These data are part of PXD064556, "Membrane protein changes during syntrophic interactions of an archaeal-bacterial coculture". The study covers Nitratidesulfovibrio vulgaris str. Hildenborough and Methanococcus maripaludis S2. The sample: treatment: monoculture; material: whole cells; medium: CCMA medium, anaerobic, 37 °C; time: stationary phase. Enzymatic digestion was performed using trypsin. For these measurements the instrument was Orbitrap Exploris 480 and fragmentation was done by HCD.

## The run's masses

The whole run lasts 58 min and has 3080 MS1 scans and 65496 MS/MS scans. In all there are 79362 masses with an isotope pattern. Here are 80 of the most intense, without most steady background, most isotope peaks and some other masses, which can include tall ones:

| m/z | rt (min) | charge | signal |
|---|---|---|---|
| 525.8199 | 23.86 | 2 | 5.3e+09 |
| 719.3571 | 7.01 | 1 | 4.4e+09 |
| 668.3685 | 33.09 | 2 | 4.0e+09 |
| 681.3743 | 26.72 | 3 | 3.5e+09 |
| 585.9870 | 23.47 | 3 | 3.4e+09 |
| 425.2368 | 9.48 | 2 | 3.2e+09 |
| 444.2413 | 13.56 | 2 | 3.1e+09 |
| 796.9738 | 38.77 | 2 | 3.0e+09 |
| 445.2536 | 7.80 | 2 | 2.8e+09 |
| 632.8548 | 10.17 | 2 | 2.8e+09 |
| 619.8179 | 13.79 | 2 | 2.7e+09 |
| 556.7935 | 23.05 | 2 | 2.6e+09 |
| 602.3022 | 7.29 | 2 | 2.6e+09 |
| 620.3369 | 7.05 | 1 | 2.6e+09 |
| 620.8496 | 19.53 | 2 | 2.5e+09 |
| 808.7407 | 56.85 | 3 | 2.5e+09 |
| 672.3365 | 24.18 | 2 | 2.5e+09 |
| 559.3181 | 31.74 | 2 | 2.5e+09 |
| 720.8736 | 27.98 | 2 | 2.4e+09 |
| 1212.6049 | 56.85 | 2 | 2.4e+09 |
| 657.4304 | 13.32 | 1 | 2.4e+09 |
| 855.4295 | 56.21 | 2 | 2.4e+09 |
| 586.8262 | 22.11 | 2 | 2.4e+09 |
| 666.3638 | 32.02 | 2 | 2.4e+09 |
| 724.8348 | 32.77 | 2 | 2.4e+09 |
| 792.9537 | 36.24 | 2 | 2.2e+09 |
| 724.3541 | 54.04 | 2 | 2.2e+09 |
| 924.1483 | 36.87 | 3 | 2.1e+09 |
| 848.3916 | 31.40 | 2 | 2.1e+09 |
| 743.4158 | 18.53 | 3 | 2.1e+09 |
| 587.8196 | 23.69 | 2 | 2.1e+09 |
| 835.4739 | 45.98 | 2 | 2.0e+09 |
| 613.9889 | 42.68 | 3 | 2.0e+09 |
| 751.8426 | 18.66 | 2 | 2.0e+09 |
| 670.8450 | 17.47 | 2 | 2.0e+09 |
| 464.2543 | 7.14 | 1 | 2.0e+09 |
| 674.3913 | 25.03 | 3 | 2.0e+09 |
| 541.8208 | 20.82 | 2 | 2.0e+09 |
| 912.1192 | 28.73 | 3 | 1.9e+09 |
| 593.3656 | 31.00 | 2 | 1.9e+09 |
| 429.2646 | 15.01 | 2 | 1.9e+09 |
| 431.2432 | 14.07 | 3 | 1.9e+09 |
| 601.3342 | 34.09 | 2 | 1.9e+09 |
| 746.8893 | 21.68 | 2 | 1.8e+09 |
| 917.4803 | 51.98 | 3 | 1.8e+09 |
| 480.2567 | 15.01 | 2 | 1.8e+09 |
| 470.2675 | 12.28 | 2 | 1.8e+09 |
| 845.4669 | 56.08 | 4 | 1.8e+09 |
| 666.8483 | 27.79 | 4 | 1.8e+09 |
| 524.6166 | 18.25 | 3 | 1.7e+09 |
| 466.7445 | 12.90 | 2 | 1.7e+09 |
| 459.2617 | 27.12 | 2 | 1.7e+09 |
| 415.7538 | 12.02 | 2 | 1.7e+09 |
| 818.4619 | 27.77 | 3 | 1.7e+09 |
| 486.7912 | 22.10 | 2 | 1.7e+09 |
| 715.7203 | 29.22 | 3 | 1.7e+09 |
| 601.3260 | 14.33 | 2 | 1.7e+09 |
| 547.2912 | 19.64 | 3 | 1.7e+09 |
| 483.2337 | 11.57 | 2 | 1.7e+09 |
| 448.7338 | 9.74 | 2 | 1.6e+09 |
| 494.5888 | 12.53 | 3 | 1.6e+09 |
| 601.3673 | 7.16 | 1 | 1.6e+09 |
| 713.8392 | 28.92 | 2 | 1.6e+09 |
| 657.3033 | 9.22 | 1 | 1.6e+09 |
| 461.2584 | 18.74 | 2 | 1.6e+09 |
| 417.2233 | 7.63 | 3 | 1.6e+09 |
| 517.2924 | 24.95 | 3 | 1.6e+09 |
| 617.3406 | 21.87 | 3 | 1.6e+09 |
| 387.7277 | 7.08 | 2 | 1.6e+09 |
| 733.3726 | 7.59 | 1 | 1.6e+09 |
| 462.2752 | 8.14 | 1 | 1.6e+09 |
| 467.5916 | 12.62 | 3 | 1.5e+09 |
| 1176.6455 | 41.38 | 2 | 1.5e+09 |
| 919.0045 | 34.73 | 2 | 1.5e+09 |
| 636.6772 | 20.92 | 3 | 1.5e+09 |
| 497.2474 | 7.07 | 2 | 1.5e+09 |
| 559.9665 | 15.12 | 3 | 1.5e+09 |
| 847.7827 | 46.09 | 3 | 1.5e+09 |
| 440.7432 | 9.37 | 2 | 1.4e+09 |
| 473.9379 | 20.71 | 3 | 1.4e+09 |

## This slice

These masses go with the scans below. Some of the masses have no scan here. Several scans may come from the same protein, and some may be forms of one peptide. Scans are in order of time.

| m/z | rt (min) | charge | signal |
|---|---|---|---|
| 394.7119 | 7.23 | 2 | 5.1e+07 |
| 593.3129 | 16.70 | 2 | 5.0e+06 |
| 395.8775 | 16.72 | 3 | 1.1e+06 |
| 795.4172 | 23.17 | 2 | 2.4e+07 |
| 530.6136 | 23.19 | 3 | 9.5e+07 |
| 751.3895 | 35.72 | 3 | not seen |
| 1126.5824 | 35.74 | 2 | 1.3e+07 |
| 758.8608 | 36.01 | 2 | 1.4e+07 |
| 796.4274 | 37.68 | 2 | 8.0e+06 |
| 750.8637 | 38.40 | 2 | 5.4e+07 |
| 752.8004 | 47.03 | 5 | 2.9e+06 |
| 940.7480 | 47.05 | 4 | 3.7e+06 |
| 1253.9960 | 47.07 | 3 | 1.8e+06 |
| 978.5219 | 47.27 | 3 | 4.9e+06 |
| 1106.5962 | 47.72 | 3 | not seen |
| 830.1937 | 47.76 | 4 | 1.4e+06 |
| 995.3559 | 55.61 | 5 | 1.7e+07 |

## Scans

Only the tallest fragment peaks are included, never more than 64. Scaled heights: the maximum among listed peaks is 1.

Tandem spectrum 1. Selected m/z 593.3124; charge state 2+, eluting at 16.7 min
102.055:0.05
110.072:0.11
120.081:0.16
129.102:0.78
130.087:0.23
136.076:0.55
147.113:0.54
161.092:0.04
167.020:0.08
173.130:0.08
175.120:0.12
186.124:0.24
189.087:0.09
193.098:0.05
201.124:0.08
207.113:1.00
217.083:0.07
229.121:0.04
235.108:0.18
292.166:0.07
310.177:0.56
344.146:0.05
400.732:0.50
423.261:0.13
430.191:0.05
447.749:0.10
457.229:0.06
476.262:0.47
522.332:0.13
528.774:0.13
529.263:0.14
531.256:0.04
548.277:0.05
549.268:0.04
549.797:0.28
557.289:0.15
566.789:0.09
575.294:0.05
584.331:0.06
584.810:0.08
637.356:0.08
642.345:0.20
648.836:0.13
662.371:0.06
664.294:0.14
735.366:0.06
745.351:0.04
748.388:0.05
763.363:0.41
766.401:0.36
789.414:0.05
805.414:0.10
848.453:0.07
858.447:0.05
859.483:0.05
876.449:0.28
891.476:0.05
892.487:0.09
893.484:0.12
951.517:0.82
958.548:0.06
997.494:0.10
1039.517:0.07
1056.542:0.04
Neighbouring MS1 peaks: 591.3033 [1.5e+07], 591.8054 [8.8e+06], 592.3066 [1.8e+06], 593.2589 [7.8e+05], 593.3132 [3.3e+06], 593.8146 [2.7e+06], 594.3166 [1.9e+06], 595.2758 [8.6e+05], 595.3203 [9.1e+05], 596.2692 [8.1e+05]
What each peak is: 207.113 a2; 951.517 y8; 129.102 y1-H2O; 310.177 y2; 136.076 imm(Y); 147.113 y1; 476.262 y8 2+; 763.363 b7; 766.401 y6; 876.449 b8; 549.797 y9 2+; 186.124 internal GK; 130.087 y1-NH3; 235.108 b2; 120.081 imm(F); 664.294 b6; 522.332 y4; 423.261 y3; 447.749 y7 2+; 637.356 y5; 1039.517 b9; 848.453 a8; 292.166 y2-H2O; 735.366 a7; 457.229 internal EDVI; 344.146 internal EDV; 102.055 imm(E); 748.388 y6-H2O; 430.191 internal GKED; 531.256 b5-H2O; 549.268 b5; 745.351 b7-H2O
Proposed peptide: SFGKEDVIYK 0.99
Protein: LL-diaminopimelate aminotransferase (dapL, Q6LX26)

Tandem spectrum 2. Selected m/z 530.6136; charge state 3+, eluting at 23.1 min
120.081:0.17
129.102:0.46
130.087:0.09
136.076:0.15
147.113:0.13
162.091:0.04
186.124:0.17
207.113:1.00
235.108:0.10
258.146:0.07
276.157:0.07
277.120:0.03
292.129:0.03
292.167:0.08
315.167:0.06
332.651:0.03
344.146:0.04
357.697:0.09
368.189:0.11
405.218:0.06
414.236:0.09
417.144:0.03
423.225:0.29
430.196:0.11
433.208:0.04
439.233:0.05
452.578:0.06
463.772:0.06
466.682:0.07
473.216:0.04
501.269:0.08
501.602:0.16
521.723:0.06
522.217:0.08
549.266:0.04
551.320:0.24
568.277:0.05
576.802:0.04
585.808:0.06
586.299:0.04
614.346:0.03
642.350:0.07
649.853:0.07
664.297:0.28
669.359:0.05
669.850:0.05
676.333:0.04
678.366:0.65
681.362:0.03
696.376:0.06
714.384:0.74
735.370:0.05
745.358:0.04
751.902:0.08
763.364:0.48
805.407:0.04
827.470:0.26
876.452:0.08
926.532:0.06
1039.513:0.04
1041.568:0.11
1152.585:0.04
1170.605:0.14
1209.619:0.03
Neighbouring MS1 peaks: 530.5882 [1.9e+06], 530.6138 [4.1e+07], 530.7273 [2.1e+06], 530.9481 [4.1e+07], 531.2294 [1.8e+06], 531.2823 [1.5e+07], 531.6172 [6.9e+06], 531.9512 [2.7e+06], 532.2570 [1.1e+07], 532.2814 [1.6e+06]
Compared with scan 1, the neutral mass is about 404.21 Da heavier. Shared peaks include that scan's b2, b5, b6, b7, b8, b9 and y1. Shifted by that mass: that scan's y2 to 714.384 (y5 here), y3 to 827.470 (y6 here), y4 to 926.532 (y7 here), y5 to 1041.568 (y8 here), y6 to 1170.605 (y9 here).
What each peak is: 207.113 a2; 714.384 y5; 678.366 y11 2+; 763.364 b7; 129.102 y1-H2O; 423.225 y3; 664.297 b6; 827.470 y6; 551.320 y4; 186.124 internal GK; 120.081 imm(F); 501.602 y12 3+; 136.076 imm(Y); 1170.605 y9; 147.113 y1; 1041.568 y8; 430.196 internal GKED; 235.108 b2; 357.697 y5 2+; 130.087 y1-NH3; 414.236 y6 2+; 751.902 y12 2+; 292.167 internal YK; 876.452 b8; 276.157 y2; 649.853 y10 2+; 258.146 y2-H2O; 315.167 internal GKE; 696.376 y5-H2O; 463.772 y7 2+; 585.808 y9 2+; 926.532 y7; 452.578 y11 3+; 405.218 y3-H2O; 669.359 y11-H2O 2+; 568.277 internal YKFE; 735.370 a7; 439.233 internal YKF; 669.850 y11-NH3 2+; 344.146 internal EDV; 576.802 y9-H2O 2+; 745.358 b7-H2O; 1039.513 b9; 1152.585 y9-H2O; 549.266 b5; 332.651 b6 2+; 292.129 b3; 277.120 internal FE
Proposed peptide: SFGKEDVIYKFEK 0.99
Protein: LL-diaminopimelate aminotransferase (dapL, Q6LX26)

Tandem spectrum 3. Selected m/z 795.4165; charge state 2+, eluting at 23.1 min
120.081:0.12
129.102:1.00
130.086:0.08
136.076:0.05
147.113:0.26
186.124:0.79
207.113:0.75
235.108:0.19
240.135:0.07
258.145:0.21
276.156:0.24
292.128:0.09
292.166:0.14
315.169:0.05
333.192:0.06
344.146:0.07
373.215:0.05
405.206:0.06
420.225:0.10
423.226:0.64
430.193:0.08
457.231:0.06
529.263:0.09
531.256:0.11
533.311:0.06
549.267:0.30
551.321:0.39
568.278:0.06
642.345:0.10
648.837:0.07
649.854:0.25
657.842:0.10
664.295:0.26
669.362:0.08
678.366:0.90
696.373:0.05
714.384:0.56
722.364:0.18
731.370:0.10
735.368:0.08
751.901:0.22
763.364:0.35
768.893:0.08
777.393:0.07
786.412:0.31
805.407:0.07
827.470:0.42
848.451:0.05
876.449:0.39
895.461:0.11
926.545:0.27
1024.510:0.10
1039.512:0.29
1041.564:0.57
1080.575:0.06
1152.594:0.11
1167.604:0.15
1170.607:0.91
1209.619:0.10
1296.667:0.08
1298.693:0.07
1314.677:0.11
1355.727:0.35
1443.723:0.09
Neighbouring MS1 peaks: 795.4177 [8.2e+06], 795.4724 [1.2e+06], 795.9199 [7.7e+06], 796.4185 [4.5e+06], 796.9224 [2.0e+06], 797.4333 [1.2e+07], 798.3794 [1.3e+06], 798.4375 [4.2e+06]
The same neutral mass as scan 2, in a different charge state and at about the same time. The peaks in common include scan 2's y5, y6, y7, y8, y9, y10 2+, y11 2+ and y12 2+.
What each peak is: 129.102 y1-H2O; 1170.607 y9; 678.366 y11 2+; 186.124 internal GK; 207.113 a2; 423.226 y3; 1041.564 y8; 714.384 y5; 827.470 y6; 876.449 b8; 551.321 y4; 763.364 b7; 1355.727 y11; 786.412 p-H2O 2+; 549.267 b5; 1039.512 b9; 926.545 y7; 664.295 b6; 147.113 y1; 649.854 y10 2+; 276.156 y2; 751.901 y12 2+; 258.145 y2-H2O; 235.108 b2; 722.364 b12 2+; 1167.604 b10; 292.166 internal YK; 120.081 imm(F); 1314.677 b11; 531.256 b5-H2O; 1152.594 y9-H2O; 657.842 b11 2+; 420.225 b4; 1443.723 b12; 292.128 b3; 130.086 y1-NH3; 1296.667 b11-H2O; 735.368 a7; 669.362 y11-H2O 2+; 430.193 internal GKED; 1298.693 y10; 648.837 b11-H2O 2+; 344.146 internal EDV; 457.231 internal EDVI; 533.311 y4-H2O; 333.192 internal FGK; 568.278 internal YKFE; 848.451 a8; 136.076 imm(Y); 696.373 y5-H2O; 315.169 internal GKE
Proposed peptide: SFGKEDVIYKFEK 0.99
Protein: LL-diaminopimelate aminotransferase (dapL, Q6LX26)

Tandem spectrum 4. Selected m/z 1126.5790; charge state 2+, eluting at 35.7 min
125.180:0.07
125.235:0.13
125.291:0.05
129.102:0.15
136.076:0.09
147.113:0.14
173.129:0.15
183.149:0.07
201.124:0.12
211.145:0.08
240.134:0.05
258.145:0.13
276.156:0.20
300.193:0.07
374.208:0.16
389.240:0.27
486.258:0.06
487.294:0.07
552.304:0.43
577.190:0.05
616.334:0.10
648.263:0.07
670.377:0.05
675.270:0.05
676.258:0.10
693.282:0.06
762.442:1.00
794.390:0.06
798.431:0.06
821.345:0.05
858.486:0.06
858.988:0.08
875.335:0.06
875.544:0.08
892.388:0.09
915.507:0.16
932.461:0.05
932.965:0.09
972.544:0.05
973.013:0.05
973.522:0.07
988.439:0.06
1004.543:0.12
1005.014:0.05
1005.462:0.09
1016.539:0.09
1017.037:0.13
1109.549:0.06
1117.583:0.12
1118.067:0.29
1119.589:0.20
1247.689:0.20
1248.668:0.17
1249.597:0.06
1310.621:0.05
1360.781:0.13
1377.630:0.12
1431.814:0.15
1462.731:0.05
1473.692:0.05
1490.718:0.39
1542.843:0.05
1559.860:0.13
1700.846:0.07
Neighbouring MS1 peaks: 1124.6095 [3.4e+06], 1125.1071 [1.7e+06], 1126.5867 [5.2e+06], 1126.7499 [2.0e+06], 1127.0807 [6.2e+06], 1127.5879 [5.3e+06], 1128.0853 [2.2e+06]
What each peak is: 762.442 y6; 552.304 y4; 1490.718 b14; 1118.067 p-NH3 2+; 389.240 y3; 1119.589 y9; 1247.689 y10; 276.156 y2; 374.208 internal PIY; 915.507 y16 2+; 1431.814 y12; 129.102 y1-H2O; 147.113 y1; 1360.781 y11; 1017.037 y18 2+ M+1; 1559.860 y13; 258.145 y2-H2O; 1117.583 p-H2O 2+; 1377.630 b13; 676.258 b7-NH3; 616.334 internal PIYLE; 1016.539 y18 2+; 136.076 imm(Y); 1005.462 b10; 892.388 b9; 932.965 b17 2+ M+1; 858.988 y15 2+ M+1; 211.145 internal IP; 183.149 internal IP-CO; 1700.846 b16; 487.294 internal IPIY; 973.522 y17 2+ M+1; 858.486 y15 2+; 794.390 b15 2+; 693.282 b7; 486.258 internal LKDE; 988.439 b10-NH3; 1473.692 b14-NH3; 675.270 b7-H2O; 932.461 b17 2+; 577.190 b6-NH3; 1542.843 y13-NH3; 821.345 b8; 973.013 y17 2+
Proposed peptide: GYSDNGVQALKDEIPIYLEK 0.99
Protein: LL-diaminopimelate aminotransferase (dapL, Q6LX26)

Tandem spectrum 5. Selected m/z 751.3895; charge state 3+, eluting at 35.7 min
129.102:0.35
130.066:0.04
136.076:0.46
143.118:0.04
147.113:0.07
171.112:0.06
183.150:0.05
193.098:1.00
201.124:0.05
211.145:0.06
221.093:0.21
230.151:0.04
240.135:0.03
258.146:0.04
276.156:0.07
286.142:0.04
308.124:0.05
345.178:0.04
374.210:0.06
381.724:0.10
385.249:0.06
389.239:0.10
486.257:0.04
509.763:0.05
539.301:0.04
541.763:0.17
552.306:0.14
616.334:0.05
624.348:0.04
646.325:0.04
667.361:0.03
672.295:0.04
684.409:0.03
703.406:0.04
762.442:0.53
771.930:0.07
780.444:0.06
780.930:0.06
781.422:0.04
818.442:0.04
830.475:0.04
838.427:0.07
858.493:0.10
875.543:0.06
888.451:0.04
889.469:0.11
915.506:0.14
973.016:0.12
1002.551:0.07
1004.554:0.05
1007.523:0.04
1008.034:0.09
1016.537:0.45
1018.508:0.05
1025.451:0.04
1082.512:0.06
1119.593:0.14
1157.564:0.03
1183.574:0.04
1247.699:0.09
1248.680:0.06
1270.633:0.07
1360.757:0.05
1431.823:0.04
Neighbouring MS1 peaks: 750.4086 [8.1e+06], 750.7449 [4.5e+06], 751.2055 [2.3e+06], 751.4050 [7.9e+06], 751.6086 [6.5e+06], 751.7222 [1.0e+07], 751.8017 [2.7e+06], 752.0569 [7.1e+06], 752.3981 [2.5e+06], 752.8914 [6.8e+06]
Same neutral mass as scan 4, at another charge and at about the same time. Recurring here: scan 4's y9, y10, y11, y12, y15 2+, y16 2+, y17 2+ and y18 2+.
What each peak is: 193.098 a2; 762.442 y6; 136.076 imm(Y); 1016.537 y18 2+; 129.102 y1-H2O; 221.093 b2; 915.506 y16 2+; 552.306 y4; 1119.593 y9; 973.016 y17 2+; 389.239 y3; 858.493 y15 2+; 381.724 y6 2+; 1247.699 y10; 1008.034 y18-NH3 2+; 147.113 y1; 276.156 y2; 771.930 y13-NH3 2+; 374.210 internal PIY; 780.444 y13 2+; 211.145 internal IP; 1004.554 y8; 183.150 internal IP-CO; 308.124 b3; 616.334 internal PIYLE; 1360.757 y11; 258.146 y2-H2O; 130.066 y2-NH3 2+; 486.257 internal LKDE; 624.348 y10 2+; 1431.823 y12; 1007.523 y18-H2O 2+
Proposed peptide: GYSDNGVQALKDEIPIYLEK 0.99
Protein: LL-diaminopimelate aminotransferase (dapL, Q6LX26)

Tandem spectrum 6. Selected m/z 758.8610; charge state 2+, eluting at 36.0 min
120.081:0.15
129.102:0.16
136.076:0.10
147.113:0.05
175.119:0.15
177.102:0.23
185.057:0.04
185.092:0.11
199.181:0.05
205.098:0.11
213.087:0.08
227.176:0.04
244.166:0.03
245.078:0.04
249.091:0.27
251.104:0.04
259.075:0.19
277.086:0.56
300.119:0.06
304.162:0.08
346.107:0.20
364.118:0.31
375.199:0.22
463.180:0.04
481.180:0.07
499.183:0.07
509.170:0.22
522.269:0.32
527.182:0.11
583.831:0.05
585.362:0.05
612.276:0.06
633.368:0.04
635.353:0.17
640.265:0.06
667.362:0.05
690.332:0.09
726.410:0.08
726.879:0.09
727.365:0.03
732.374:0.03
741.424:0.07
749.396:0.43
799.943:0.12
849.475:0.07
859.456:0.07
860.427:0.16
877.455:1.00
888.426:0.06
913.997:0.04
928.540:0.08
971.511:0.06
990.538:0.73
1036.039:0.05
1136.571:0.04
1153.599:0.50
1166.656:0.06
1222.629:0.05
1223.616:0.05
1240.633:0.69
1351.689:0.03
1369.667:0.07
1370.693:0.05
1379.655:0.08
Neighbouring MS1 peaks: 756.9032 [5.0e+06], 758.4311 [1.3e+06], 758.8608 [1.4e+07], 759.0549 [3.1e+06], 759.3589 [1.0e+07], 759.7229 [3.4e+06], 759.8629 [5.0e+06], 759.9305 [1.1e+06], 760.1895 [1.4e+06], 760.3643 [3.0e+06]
What each peak is: 877.455 y7; 990.538 y8; 1240.633 y10; 277.086 b2; 1153.599 y9; 749.396 y6; 522.269 y4; 364.118 b3; 249.091 a2; 375.199 y3; 509.170 b4-H2O; 346.107 b3-H2O; 259.075 b2-H2O; 635.353 y5; 860.427 y7-NH3; 175.119 y1; 120.081 imm(F); 527.182 b4; 136.076 imm(Y); 213.087 b2-CH4SO; 304.162 y2; 499.183 a4; 1369.667 y11; 640.265 b5; 300.119 b3-CH4SO; 1223.616 y10-NH3; 1222.629 y10-H2O; 251.104 internal SY; 463.180 b4-CH4SO; 1136.571 y9-NH3; 732.374 y6-NH3
Proposed peptide: M[Oxidation]ESYIQNLFAER 0.99
Protein: LL-diaminopimelate aminotransferase (dapL, Q6LX26)

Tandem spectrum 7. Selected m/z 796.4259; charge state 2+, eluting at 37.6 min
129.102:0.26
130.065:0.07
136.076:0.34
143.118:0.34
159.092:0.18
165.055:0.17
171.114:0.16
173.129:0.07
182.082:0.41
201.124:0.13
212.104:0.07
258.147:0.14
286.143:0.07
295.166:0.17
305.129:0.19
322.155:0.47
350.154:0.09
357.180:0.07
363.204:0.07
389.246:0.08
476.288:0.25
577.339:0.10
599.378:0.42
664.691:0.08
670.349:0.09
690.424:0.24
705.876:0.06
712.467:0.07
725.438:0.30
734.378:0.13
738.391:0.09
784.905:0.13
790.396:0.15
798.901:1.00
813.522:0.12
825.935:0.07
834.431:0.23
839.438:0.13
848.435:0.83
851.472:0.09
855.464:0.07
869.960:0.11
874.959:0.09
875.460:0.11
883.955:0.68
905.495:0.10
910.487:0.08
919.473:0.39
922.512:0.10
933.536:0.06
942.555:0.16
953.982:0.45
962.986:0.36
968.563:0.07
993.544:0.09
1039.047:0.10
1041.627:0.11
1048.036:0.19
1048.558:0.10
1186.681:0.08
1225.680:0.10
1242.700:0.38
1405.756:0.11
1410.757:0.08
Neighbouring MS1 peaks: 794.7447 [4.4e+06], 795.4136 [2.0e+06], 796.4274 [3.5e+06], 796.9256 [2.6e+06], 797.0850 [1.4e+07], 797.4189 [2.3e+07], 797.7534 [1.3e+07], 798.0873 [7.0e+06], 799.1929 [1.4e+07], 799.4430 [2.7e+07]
What each peak is: 322.155 a2; 599.378 y5; 1242.700 y12; 136.076 imm(Y); 129.102 y1-H2O; 159.092 imm(W); 942.555 y8; 258.147 y2-H2O; 813.522 y7; 1405.756 y13; 1041.627 y9; 1225.680 y12-NH3; 350.154 b2; 389.246 y3; 712.467 y6
Proposed peptide: WYGGSVETLPLLEK 0.99
Protein: LL-diaminopimelate aminotransferase (dapL, Q6LX26)
Probably mixed in: KAYITLKDEYNAGEVAASLGIY, 3+, precursor 797.08. Ions: 182.082 y1; 295.166 y2; 363.204 b3; 476.288 b4; 577.339 b5; 690.424 b6

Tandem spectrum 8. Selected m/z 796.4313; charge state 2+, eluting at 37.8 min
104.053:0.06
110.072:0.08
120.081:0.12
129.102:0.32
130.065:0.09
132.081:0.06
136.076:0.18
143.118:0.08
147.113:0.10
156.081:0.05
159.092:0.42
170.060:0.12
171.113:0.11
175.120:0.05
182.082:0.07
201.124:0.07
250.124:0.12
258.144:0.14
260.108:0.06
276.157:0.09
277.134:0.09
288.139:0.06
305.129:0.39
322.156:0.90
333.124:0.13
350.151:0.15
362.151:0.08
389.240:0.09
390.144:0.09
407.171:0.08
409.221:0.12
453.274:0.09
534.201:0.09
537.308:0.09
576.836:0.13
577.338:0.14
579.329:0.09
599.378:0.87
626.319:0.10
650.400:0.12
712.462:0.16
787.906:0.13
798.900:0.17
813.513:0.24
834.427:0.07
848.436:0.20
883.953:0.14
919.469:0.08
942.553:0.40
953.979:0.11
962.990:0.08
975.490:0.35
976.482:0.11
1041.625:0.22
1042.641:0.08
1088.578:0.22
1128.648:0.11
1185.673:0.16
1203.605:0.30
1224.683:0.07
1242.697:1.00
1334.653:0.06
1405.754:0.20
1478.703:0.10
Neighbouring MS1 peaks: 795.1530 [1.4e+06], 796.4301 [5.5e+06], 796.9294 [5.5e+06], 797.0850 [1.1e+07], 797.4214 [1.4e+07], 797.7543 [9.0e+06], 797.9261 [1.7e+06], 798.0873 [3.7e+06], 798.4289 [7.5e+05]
The same precursor as scan 7 and at about the same time. Recurring here: scan 7's y3, y5, y6, y7, y8, y9, y12 and y13.
What each peak is: 1242.697 y12; 322.156 a2; 599.378 y5; 159.092 imm(W); 942.553 y8; 129.102 y1-H2O; 1203.605 b11; 813.513 y7; 1041.625 y9; 1405.754 y13; 136.076 imm(Y); 712.462 y6; 1185.673 y11; 350.151 b2; 258.144 y2-H2O; 787.906 p-NH3 2+; 1128.648 y10; 147.113 y1; 453.274 internal PLLE; 389.240 y3; 276.157 y2; 407.171 b3; 1224.683 y12-H2O
Proposed peptide: WYGGSVETLPLLEK 0.90
Protein: LL-diaminopimelate aminotransferase (dapL, Q6LX26)

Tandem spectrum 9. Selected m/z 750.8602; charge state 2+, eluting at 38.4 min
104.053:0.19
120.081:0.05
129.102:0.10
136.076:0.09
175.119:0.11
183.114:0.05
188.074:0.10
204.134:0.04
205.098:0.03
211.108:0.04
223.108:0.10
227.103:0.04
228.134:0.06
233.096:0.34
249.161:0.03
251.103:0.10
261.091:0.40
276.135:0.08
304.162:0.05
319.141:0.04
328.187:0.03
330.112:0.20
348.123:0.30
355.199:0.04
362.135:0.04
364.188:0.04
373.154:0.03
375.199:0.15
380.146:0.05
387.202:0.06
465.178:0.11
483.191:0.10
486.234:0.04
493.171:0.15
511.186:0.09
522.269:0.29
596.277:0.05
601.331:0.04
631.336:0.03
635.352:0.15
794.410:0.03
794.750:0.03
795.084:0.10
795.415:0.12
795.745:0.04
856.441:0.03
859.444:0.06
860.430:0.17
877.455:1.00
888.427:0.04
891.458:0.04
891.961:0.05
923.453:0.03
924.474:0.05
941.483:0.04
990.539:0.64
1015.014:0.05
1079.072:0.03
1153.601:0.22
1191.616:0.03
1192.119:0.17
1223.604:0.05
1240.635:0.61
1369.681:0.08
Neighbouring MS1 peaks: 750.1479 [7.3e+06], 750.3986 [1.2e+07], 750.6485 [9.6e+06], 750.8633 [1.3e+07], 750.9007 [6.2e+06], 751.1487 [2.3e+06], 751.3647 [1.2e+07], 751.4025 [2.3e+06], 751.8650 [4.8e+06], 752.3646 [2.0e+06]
Compared with scan 6, this peptide measures about 16.00 Da lighter. Recurring here: scan 6's y3, y4, y5, y7, y8, y9, y10 and y11. Shifted by that mass: that scan's b2 to 261.091, b3 to 348.123, b4 to 511.186.
What each peak is: 877.455 y7; 990.539 y8; 1240.635 y10; 261.091 b2; 233.096 a2; 348.123 b3; 522.269 y4; 1153.601 y9; 330.112 b3-H2O; 104.053 imm(M); 860.430 y7-NH3; 635.352 y5; 493.171 b4-H2O; 375.199 y3; 175.119 y1; 223.108 internal SY-CO; 483.191 a4; 251.103 internal SY; 136.076 imm(Y); 511.186 b4; 1369.681 y11; 859.444 y7-H2O; 228.134 internal NL; 304.162 y2; 120.081 imm(F); 380.146 internal ESY; 1223.604 y10-NH3; 364.188 internal SYI; 362.135 internal ESY-H2O
Proposed peptide: MESYIQNLFAER 0.99
Protein: LL-diaminopimelate aminotransferase (dapL, Q6LX26)

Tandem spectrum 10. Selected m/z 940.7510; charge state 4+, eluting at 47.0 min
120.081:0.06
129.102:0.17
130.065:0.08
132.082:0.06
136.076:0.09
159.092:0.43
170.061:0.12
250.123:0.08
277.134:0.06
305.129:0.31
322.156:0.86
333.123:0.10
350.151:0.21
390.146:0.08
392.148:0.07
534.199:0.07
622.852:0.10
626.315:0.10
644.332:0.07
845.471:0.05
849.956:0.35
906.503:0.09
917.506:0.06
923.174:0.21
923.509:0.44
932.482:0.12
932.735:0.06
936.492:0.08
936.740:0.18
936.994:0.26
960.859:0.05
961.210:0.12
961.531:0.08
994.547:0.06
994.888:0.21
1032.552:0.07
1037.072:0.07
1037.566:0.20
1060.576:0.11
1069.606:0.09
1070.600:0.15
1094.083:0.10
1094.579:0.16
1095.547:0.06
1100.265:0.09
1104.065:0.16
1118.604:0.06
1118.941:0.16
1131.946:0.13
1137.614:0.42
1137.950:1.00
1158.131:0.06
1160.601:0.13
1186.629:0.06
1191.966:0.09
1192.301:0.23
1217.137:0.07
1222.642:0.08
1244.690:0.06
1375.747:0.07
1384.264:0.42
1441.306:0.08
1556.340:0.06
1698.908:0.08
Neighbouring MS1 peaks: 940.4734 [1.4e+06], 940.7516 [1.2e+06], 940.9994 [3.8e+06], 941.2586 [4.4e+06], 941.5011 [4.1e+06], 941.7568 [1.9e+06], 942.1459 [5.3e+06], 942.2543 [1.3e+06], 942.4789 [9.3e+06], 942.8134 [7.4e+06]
What each peak is: 1137.950 y31 3+ M+1; 322.156 a2; 923.509 y24 3+ M+1; 159.092 imm(W); 1384.264 y24 2+; 1137.614 y31 3+; 849.956 y15 2+; 936.994 p-NH3 4+ M+2; 1192.301 y32 3+ M+1; 350.151 b2; 994.888 y26 3+ M+1; 923.174 y24 3+; 1037.566 y27 3+; 936.740 p-NH3 4+ M+1; 129.102 y1-H2O; 1118.941 y30 3+ M+1; 1094.579 y19 2+ M+1; 1070.600 y28 3+; 1060.576 y9; 1094.083 y19 2+; 622.852 y11 2+; 1191.966 y32 3+; 906.503 y16 2+; 136.076 imm(Y); 936.492 p-NH3 4+; 1222.642 y21 2+; 1698.908 y15; 1375.747 y24-NH3 2+; 1037.072 y18 2+; 1118.604 y30 3+; 994.547 y26 3+; 1158.131 y20 2+; 120.081 imm(F); 1244.690 y11; 960.859 y25 3+
Proposed peptide: WYGGSVETLPLLEKNNFLPELDAISKEVRENAK 0.98
Protein: LL-diaminopimelate aminotransferase (dapL, Q6LX26)

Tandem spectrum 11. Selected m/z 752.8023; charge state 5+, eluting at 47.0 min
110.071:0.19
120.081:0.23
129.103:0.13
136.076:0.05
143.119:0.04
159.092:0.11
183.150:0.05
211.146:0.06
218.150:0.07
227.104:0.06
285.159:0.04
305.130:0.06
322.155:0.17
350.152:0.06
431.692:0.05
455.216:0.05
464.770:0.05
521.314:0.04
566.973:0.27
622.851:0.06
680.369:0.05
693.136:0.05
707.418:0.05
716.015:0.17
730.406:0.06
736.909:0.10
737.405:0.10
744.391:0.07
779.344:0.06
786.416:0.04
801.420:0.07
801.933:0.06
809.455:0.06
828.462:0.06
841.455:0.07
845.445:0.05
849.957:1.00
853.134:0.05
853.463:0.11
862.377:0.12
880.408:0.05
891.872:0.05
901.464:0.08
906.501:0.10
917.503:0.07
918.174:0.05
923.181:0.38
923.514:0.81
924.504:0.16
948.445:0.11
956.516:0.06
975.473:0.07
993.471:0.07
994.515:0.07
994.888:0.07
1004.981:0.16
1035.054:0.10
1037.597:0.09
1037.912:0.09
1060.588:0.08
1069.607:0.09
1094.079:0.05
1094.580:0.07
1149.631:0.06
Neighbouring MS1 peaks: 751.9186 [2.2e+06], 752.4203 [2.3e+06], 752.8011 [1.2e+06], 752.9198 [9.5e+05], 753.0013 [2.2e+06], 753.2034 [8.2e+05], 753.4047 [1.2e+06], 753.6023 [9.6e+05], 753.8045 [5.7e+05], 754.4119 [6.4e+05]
Same neutral mass as scan 10, at another charge and at about the same time. Shared peaks include scan 10's b2, y9, y11 2+, y15 2+, y16 2+, y19 2+ and y24 3+.
What each peak is: 849.957 y15 2+; 923.514 y24 3+ M+1; 923.181 y24 3+; 566.973 y15 3+; 120.081 imm(F); 322.155 a2; 129.103 y1-H2O; 862.377 b8-H2O; 159.092 imm(W); 853.463 y22 3+ M+1; 737.405 y13 2+ M+1; 736.909 y13 2+; 906.501 y16 2+; 1060.588 y9; 901.464 b16 2+; 841.455 y15-NH3 2+; 1094.580 y19 2+ M+1; 218.150 y2; 801.420 y14 2+; 975.473 b9-H2O; 993.471 b9; 622.851 y11 2+; 956.516 y8-NH3; 350.152 b2; 211.146 internal LP; 227.104 internal PE; 779.344 b7; 845.445 y7; 853.134 y22 3+; 680.369 y12 2+; 455.216 internal PELD; 136.076 imm(Y); 183.150 internal LP-CO; 1094.079 y19 2+
Proposed peptide: WYGGSVETLPLLEKNNFLPELDAISKEVRENAK 0.90
Protein: LL-diaminopimelate aminotransferase (dapL, Q6LX26)

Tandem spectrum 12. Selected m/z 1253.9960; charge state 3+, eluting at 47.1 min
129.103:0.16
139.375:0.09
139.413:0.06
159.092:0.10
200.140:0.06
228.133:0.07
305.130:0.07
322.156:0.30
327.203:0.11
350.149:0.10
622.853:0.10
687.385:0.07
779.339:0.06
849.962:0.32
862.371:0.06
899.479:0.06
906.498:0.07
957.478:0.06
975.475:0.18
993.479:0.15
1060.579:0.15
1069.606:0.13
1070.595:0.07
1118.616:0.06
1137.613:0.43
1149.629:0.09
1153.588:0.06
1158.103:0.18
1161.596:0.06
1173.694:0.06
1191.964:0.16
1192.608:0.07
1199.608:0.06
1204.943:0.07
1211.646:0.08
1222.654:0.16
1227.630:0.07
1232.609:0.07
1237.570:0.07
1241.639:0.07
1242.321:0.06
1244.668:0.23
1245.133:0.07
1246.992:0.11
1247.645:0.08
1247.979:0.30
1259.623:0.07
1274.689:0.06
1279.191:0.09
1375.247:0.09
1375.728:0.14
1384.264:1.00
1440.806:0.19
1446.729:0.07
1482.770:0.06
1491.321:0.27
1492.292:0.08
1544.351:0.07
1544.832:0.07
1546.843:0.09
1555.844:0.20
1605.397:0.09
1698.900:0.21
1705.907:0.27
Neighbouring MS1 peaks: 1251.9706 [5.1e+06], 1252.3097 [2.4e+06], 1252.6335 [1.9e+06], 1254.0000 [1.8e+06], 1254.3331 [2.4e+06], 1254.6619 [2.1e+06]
Same neutral mass as scan 10, at another charge and at about the same time. Recurring here: that scan's y11 2+, y15, y15 2+, y16 2+, y21 2+, y24 2+, y31 3+ and y32 3+.
What each peak is: 1384.264 y24 2+; 1137.613 y31 3+; 849.962 y15 2+; 1247.979 p-H2O 3+; 322.156 a2; 1491.321 y26 2+; 1705.907 y31 2+; 1698.900 y15; 1555.844 y27 2+; 1440.806 y25 2+; 1158.103 y20 2+; 975.475 b9-H2O; 1191.964 y32 3+; 129.103 y1-H2O; 1222.654 y21 2+; 993.479 b9; 1060.579 y9; 1375.728 y24-NH3 2+; 159.092 imm(W); 622.853 y11 2+; 350.149 b2; 1546.843 y27-H2O 2+; 1375.247 y24-H2O 2+; 1279.191 y22 2+; 1149.629 y20-NH3 2+; 1605.397 y28 2+; 1192.608 b21-NH3 2+; 906.498 y16 2+; 200.140 y2-H2O; 779.339 b7; 862.371 b8-H2O
Proposed peptide: WYGGSVETLPLLEKNNFLPELDAISKEVRENAK 0.90
Protein: LL-diaminopimelate aminotransferase (dapL, Q6LX26)

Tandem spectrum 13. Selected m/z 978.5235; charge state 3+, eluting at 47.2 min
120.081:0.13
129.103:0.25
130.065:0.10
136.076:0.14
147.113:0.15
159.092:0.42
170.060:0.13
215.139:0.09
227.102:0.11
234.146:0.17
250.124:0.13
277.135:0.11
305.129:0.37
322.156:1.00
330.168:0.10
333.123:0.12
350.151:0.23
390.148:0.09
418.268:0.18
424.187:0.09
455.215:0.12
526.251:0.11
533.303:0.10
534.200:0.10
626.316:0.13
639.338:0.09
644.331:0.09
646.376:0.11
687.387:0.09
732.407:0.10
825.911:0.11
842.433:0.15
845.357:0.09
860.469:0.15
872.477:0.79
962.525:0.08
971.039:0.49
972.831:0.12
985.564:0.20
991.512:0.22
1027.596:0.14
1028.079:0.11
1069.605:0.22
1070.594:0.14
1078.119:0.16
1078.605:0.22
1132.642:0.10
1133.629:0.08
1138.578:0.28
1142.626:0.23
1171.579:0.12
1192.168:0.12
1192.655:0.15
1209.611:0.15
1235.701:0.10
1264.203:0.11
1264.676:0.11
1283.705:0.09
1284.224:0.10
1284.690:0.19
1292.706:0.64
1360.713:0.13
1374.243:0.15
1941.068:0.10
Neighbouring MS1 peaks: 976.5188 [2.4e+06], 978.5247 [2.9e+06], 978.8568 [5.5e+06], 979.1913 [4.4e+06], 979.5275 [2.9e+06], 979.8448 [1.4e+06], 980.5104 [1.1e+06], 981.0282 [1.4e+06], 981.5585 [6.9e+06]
Against scan 12, this peptide measures about 826.42 Da lighter. Shared peaks include that scan's b2. Shifted by that mass, divided by the ion's charge: that scan's y15 to 872.477 (y8 here), y24 2+ to 971.039 (y17 2+ here), y25 2+ to 1027.596 (y18 2+ here), y26 2+ to 1078.119 (y19 2+ here), y27 2+ to 1142.626 (y20 2+ here).
What each peak is: 322.156 a2; 872.477 y8; 1292.706 y24 2+; 971.039 y17 2+; 159.092 imm(W); 129.103 y1-H2O; 1142.626 y20 2+; 350.151 b2; 1069.605 y19-NH3 2+; 985.564 y9; 418.268 y4; 234.146 y2; 1078.119 y19 2+; 147.113 y1; 1374.243 y25 2+; 1027.596 y18 2+; 136.076 imm(Y); 1360.713 y12; 120.081 imm(F); 455.215 internal PELD; 972.831 p-NH3 3+; 1192.168 y21 2+; 227.102 internal PE; 526.251 internal PELDA; 646.376 y6; 1264.203 y23 2+; 1941.068 y17; 330.168 internal VET; 1132.642 y10; 533.303 y5; 639.338 internal PELDAI; 1283.705 y24-H2O 2+; 1133.629 y20-H2O 2+; 962.525 y17-NH3 2+
Proposed peptide: WYGGSVETLPLLEKNNFLPELDAISK 0.99
Protein: LL-diaminopimelate aminotransferase (dapL, Q6LX26)
Probably mixed in: ITIDGENVTLDLPENTAFMQNLQMVK, 3+, precursor 978.83. Ions: 215.139 b2; 732.407 y6; 842.433 b8; 860.469 y7; 991.512 y8; 1138.578 y9; 1209.611 y10

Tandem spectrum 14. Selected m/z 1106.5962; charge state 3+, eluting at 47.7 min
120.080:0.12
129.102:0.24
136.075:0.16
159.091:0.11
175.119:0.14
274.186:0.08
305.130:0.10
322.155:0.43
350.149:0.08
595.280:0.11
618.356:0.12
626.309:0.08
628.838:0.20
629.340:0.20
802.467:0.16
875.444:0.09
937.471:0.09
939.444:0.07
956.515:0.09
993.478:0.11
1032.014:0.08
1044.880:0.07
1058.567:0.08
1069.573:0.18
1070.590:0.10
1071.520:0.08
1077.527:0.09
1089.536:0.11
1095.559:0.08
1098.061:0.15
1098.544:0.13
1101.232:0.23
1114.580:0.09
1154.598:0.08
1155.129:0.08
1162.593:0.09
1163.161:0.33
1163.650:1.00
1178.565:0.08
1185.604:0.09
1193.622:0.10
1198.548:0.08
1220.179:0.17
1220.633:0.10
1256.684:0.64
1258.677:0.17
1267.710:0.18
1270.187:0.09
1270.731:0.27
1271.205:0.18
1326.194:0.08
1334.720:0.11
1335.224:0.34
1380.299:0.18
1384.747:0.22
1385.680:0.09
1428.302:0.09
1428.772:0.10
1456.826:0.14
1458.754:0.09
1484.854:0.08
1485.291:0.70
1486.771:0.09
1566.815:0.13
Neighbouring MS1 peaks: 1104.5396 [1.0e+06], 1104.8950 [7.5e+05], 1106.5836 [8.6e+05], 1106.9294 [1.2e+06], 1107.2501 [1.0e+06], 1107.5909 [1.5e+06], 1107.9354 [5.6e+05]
Relative to scan 13, the neutral mass is about 384.22 Da heavier. Shared peaks include that scan's b2. Moved by the same mass, divided by the ion's charge: scan 13's y2 to 618.356 (y5 here), y4 to 802.467 (y7 here), y8 to 1256.684 (y11 here), y17 2+ to 1163.161 (y20 2+ here), y20 2+ to 1334.720 (y23 2+ here).
What each peak is: 1256.684 y11; 322.155 a2; 1163.161 y20 2+; 629.340 y11 2+ M+1; 628.838 y11 2+; 802.467 y7; 136.075 imm(Y); 175.119 y1; 618.356 y5; 120.080 imm(F); 159.091 imm(W); 1334.720 y23 2+; 993.478 b9; 1385.680 b25-NH3 2+; 1185.604 b11-H2O; 1270.187 y22 2+; 274.186 y2; 1326.194 y23-NH3 2+; 350.149 b2
Proposed peptide: WYGGSVETLPLLEKNNFLPELDAISKEVR 0.90
Protein: LL-diaminopimelate aminotransferase (dapL, Q6LX26)

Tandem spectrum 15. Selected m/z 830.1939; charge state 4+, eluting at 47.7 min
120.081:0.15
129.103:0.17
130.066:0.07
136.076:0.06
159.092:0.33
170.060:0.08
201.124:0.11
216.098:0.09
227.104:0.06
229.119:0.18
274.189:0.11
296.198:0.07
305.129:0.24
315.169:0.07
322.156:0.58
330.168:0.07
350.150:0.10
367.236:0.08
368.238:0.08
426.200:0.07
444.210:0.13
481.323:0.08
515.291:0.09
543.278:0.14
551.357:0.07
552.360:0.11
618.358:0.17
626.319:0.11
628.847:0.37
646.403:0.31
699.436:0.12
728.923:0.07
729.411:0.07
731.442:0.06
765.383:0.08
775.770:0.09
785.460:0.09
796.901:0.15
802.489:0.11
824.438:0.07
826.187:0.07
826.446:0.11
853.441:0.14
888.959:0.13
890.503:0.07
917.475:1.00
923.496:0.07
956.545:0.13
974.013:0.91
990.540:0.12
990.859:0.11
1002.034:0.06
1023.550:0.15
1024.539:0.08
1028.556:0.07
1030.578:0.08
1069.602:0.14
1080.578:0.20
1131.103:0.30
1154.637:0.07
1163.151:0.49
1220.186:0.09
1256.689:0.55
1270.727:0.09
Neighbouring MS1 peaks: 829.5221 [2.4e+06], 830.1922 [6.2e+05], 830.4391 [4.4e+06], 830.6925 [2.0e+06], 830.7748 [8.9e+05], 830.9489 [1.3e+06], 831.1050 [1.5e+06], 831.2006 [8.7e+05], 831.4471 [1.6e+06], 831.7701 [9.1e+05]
Same neutral mass as scan 14, at another charge and at about the same time. Recurring here: that scan's b2, y2, y5, y11, y11 2+ and y20 2+.
What each peak is: 322.156 a2; 1256.689 y11; 1163.151 y20 2+; 628.847 y11 2+; 159.092 imm(W); 618.358 y5; 120.081 imm(F); 274.189 y2; 802.489 y7; 350.150 b2; 775.770 y20 3+; 785.460 y7-NH3; 1154.637 y20-NH3 2+; 330.168 internal VET; 136.076 imm(Y); 731.442 y6
Proposed peptide: WYGGSVETLPLLEKNNFLPELDAISKEVR 0.90
Protein: LL-diaminopimelate aminotransferase (dapL, Q6LX26)

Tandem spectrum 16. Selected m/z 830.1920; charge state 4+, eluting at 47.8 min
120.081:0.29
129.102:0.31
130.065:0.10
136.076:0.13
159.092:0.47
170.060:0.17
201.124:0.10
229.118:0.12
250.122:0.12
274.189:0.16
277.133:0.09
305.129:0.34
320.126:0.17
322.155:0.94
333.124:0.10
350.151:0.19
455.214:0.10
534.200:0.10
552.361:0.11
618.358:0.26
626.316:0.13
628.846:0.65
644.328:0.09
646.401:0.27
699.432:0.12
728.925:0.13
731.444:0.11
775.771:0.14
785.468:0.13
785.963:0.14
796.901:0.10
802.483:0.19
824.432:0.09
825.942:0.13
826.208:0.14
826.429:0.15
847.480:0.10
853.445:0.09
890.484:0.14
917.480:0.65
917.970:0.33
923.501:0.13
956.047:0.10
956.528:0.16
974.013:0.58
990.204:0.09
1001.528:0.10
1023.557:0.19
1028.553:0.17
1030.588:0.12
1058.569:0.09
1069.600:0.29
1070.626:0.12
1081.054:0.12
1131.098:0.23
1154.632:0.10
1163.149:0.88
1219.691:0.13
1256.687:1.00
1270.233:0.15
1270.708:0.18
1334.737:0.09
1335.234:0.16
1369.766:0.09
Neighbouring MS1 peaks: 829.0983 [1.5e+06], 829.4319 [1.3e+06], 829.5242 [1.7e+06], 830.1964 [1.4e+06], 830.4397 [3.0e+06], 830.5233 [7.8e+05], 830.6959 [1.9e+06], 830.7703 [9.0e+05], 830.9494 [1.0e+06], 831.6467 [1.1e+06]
The same precursor as scan 15 and at about the same time. Shared peaks include scan 15's y2, y5, y6, y7, y11, y11 2+, y20 2+ and y20 3+.
What each peak is: 1256.687 y11; 322.155 a2; 1163.149 y20 2+; 628.846 y11 2+; 159.092 imm(W); 120.081 imm(F); 618.358 y5; 350.151 b2; 802.483 y7; 1335.234 y23 2+ M+1; 274.189 y2; 1270.233 y22 2+; 775.771 y20 3+; 136.076 imm(Y); 1219.691 y21 2+; 825.942 p-NH3 4+; 1030.588 y9; 229.118 internal VE; 731.444 y6; 455.214 internal PELD; 1154.632 y20-NH3 2+; 1001.528 y17 2+; 201.124 internal IS; 990.204 y27 3+; 1369.766 y12; 1334.737 y23 2+
Proposed peptide: WYGGSVETLPLLEKNNFLPELDAISKEVR 0.90
Protein: LL-diaminopimelate aminotransferase (dapL, Q6LX26)

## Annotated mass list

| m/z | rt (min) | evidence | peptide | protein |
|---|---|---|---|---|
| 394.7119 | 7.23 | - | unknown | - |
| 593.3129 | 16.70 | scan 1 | SFGKEDVIYK | dapL |
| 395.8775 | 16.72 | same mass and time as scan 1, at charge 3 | SFGKEDVIYK | dapL |
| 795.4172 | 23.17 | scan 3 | SFGKEDVIYKFEK | dapL |
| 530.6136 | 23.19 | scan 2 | SFGKEDVIYKFEK | dapL |
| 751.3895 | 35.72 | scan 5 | GYSDNGVQALKDEIPIYLEK | dapL |
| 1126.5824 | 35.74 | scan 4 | GYSDNGVQALKDEIPIYLEK | dapL |
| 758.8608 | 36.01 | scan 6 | M[Oxidation]ESYIQNLFAER | dapL |
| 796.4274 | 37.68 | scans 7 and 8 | WYGGSVETLPLLEK | dapL |
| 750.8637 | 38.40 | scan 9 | MESYIQNLFAER | dapL |
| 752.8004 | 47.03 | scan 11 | WYGGSVETLPLLEKNNFLPELDAISKEVRENAK | dapL |
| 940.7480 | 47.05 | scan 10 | WYGGSVETLPLLEKNNFLPELDAISKEVRENAK | dapL |
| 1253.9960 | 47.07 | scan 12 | WYGGSVETLPLLEKNNFLPELDAISKEVRENAK | dapL |
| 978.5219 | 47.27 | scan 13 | WYGGSVETLPLLEKNNFLPELDAISK | dapL |
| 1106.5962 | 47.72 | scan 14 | WYGGSVETLPLLEKNNFLPELDAISKEVR | dapL |
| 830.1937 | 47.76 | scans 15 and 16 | WYGGSVETLPLLEKNNFLPELDAISKEVR | dapL |
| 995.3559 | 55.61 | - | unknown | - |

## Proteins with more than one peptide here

- Scans 1, 2, 3, 4, 5, 6, 7, 8, 9, 10, 11, 12, 13, 14, 15 and 16: 8 peptides of LL-diaminopimelate aminotransferase (dapL, Q6LX26). These scans cover residues 1-12, 17-29, 77-96 and 149-181 of its 416 residues.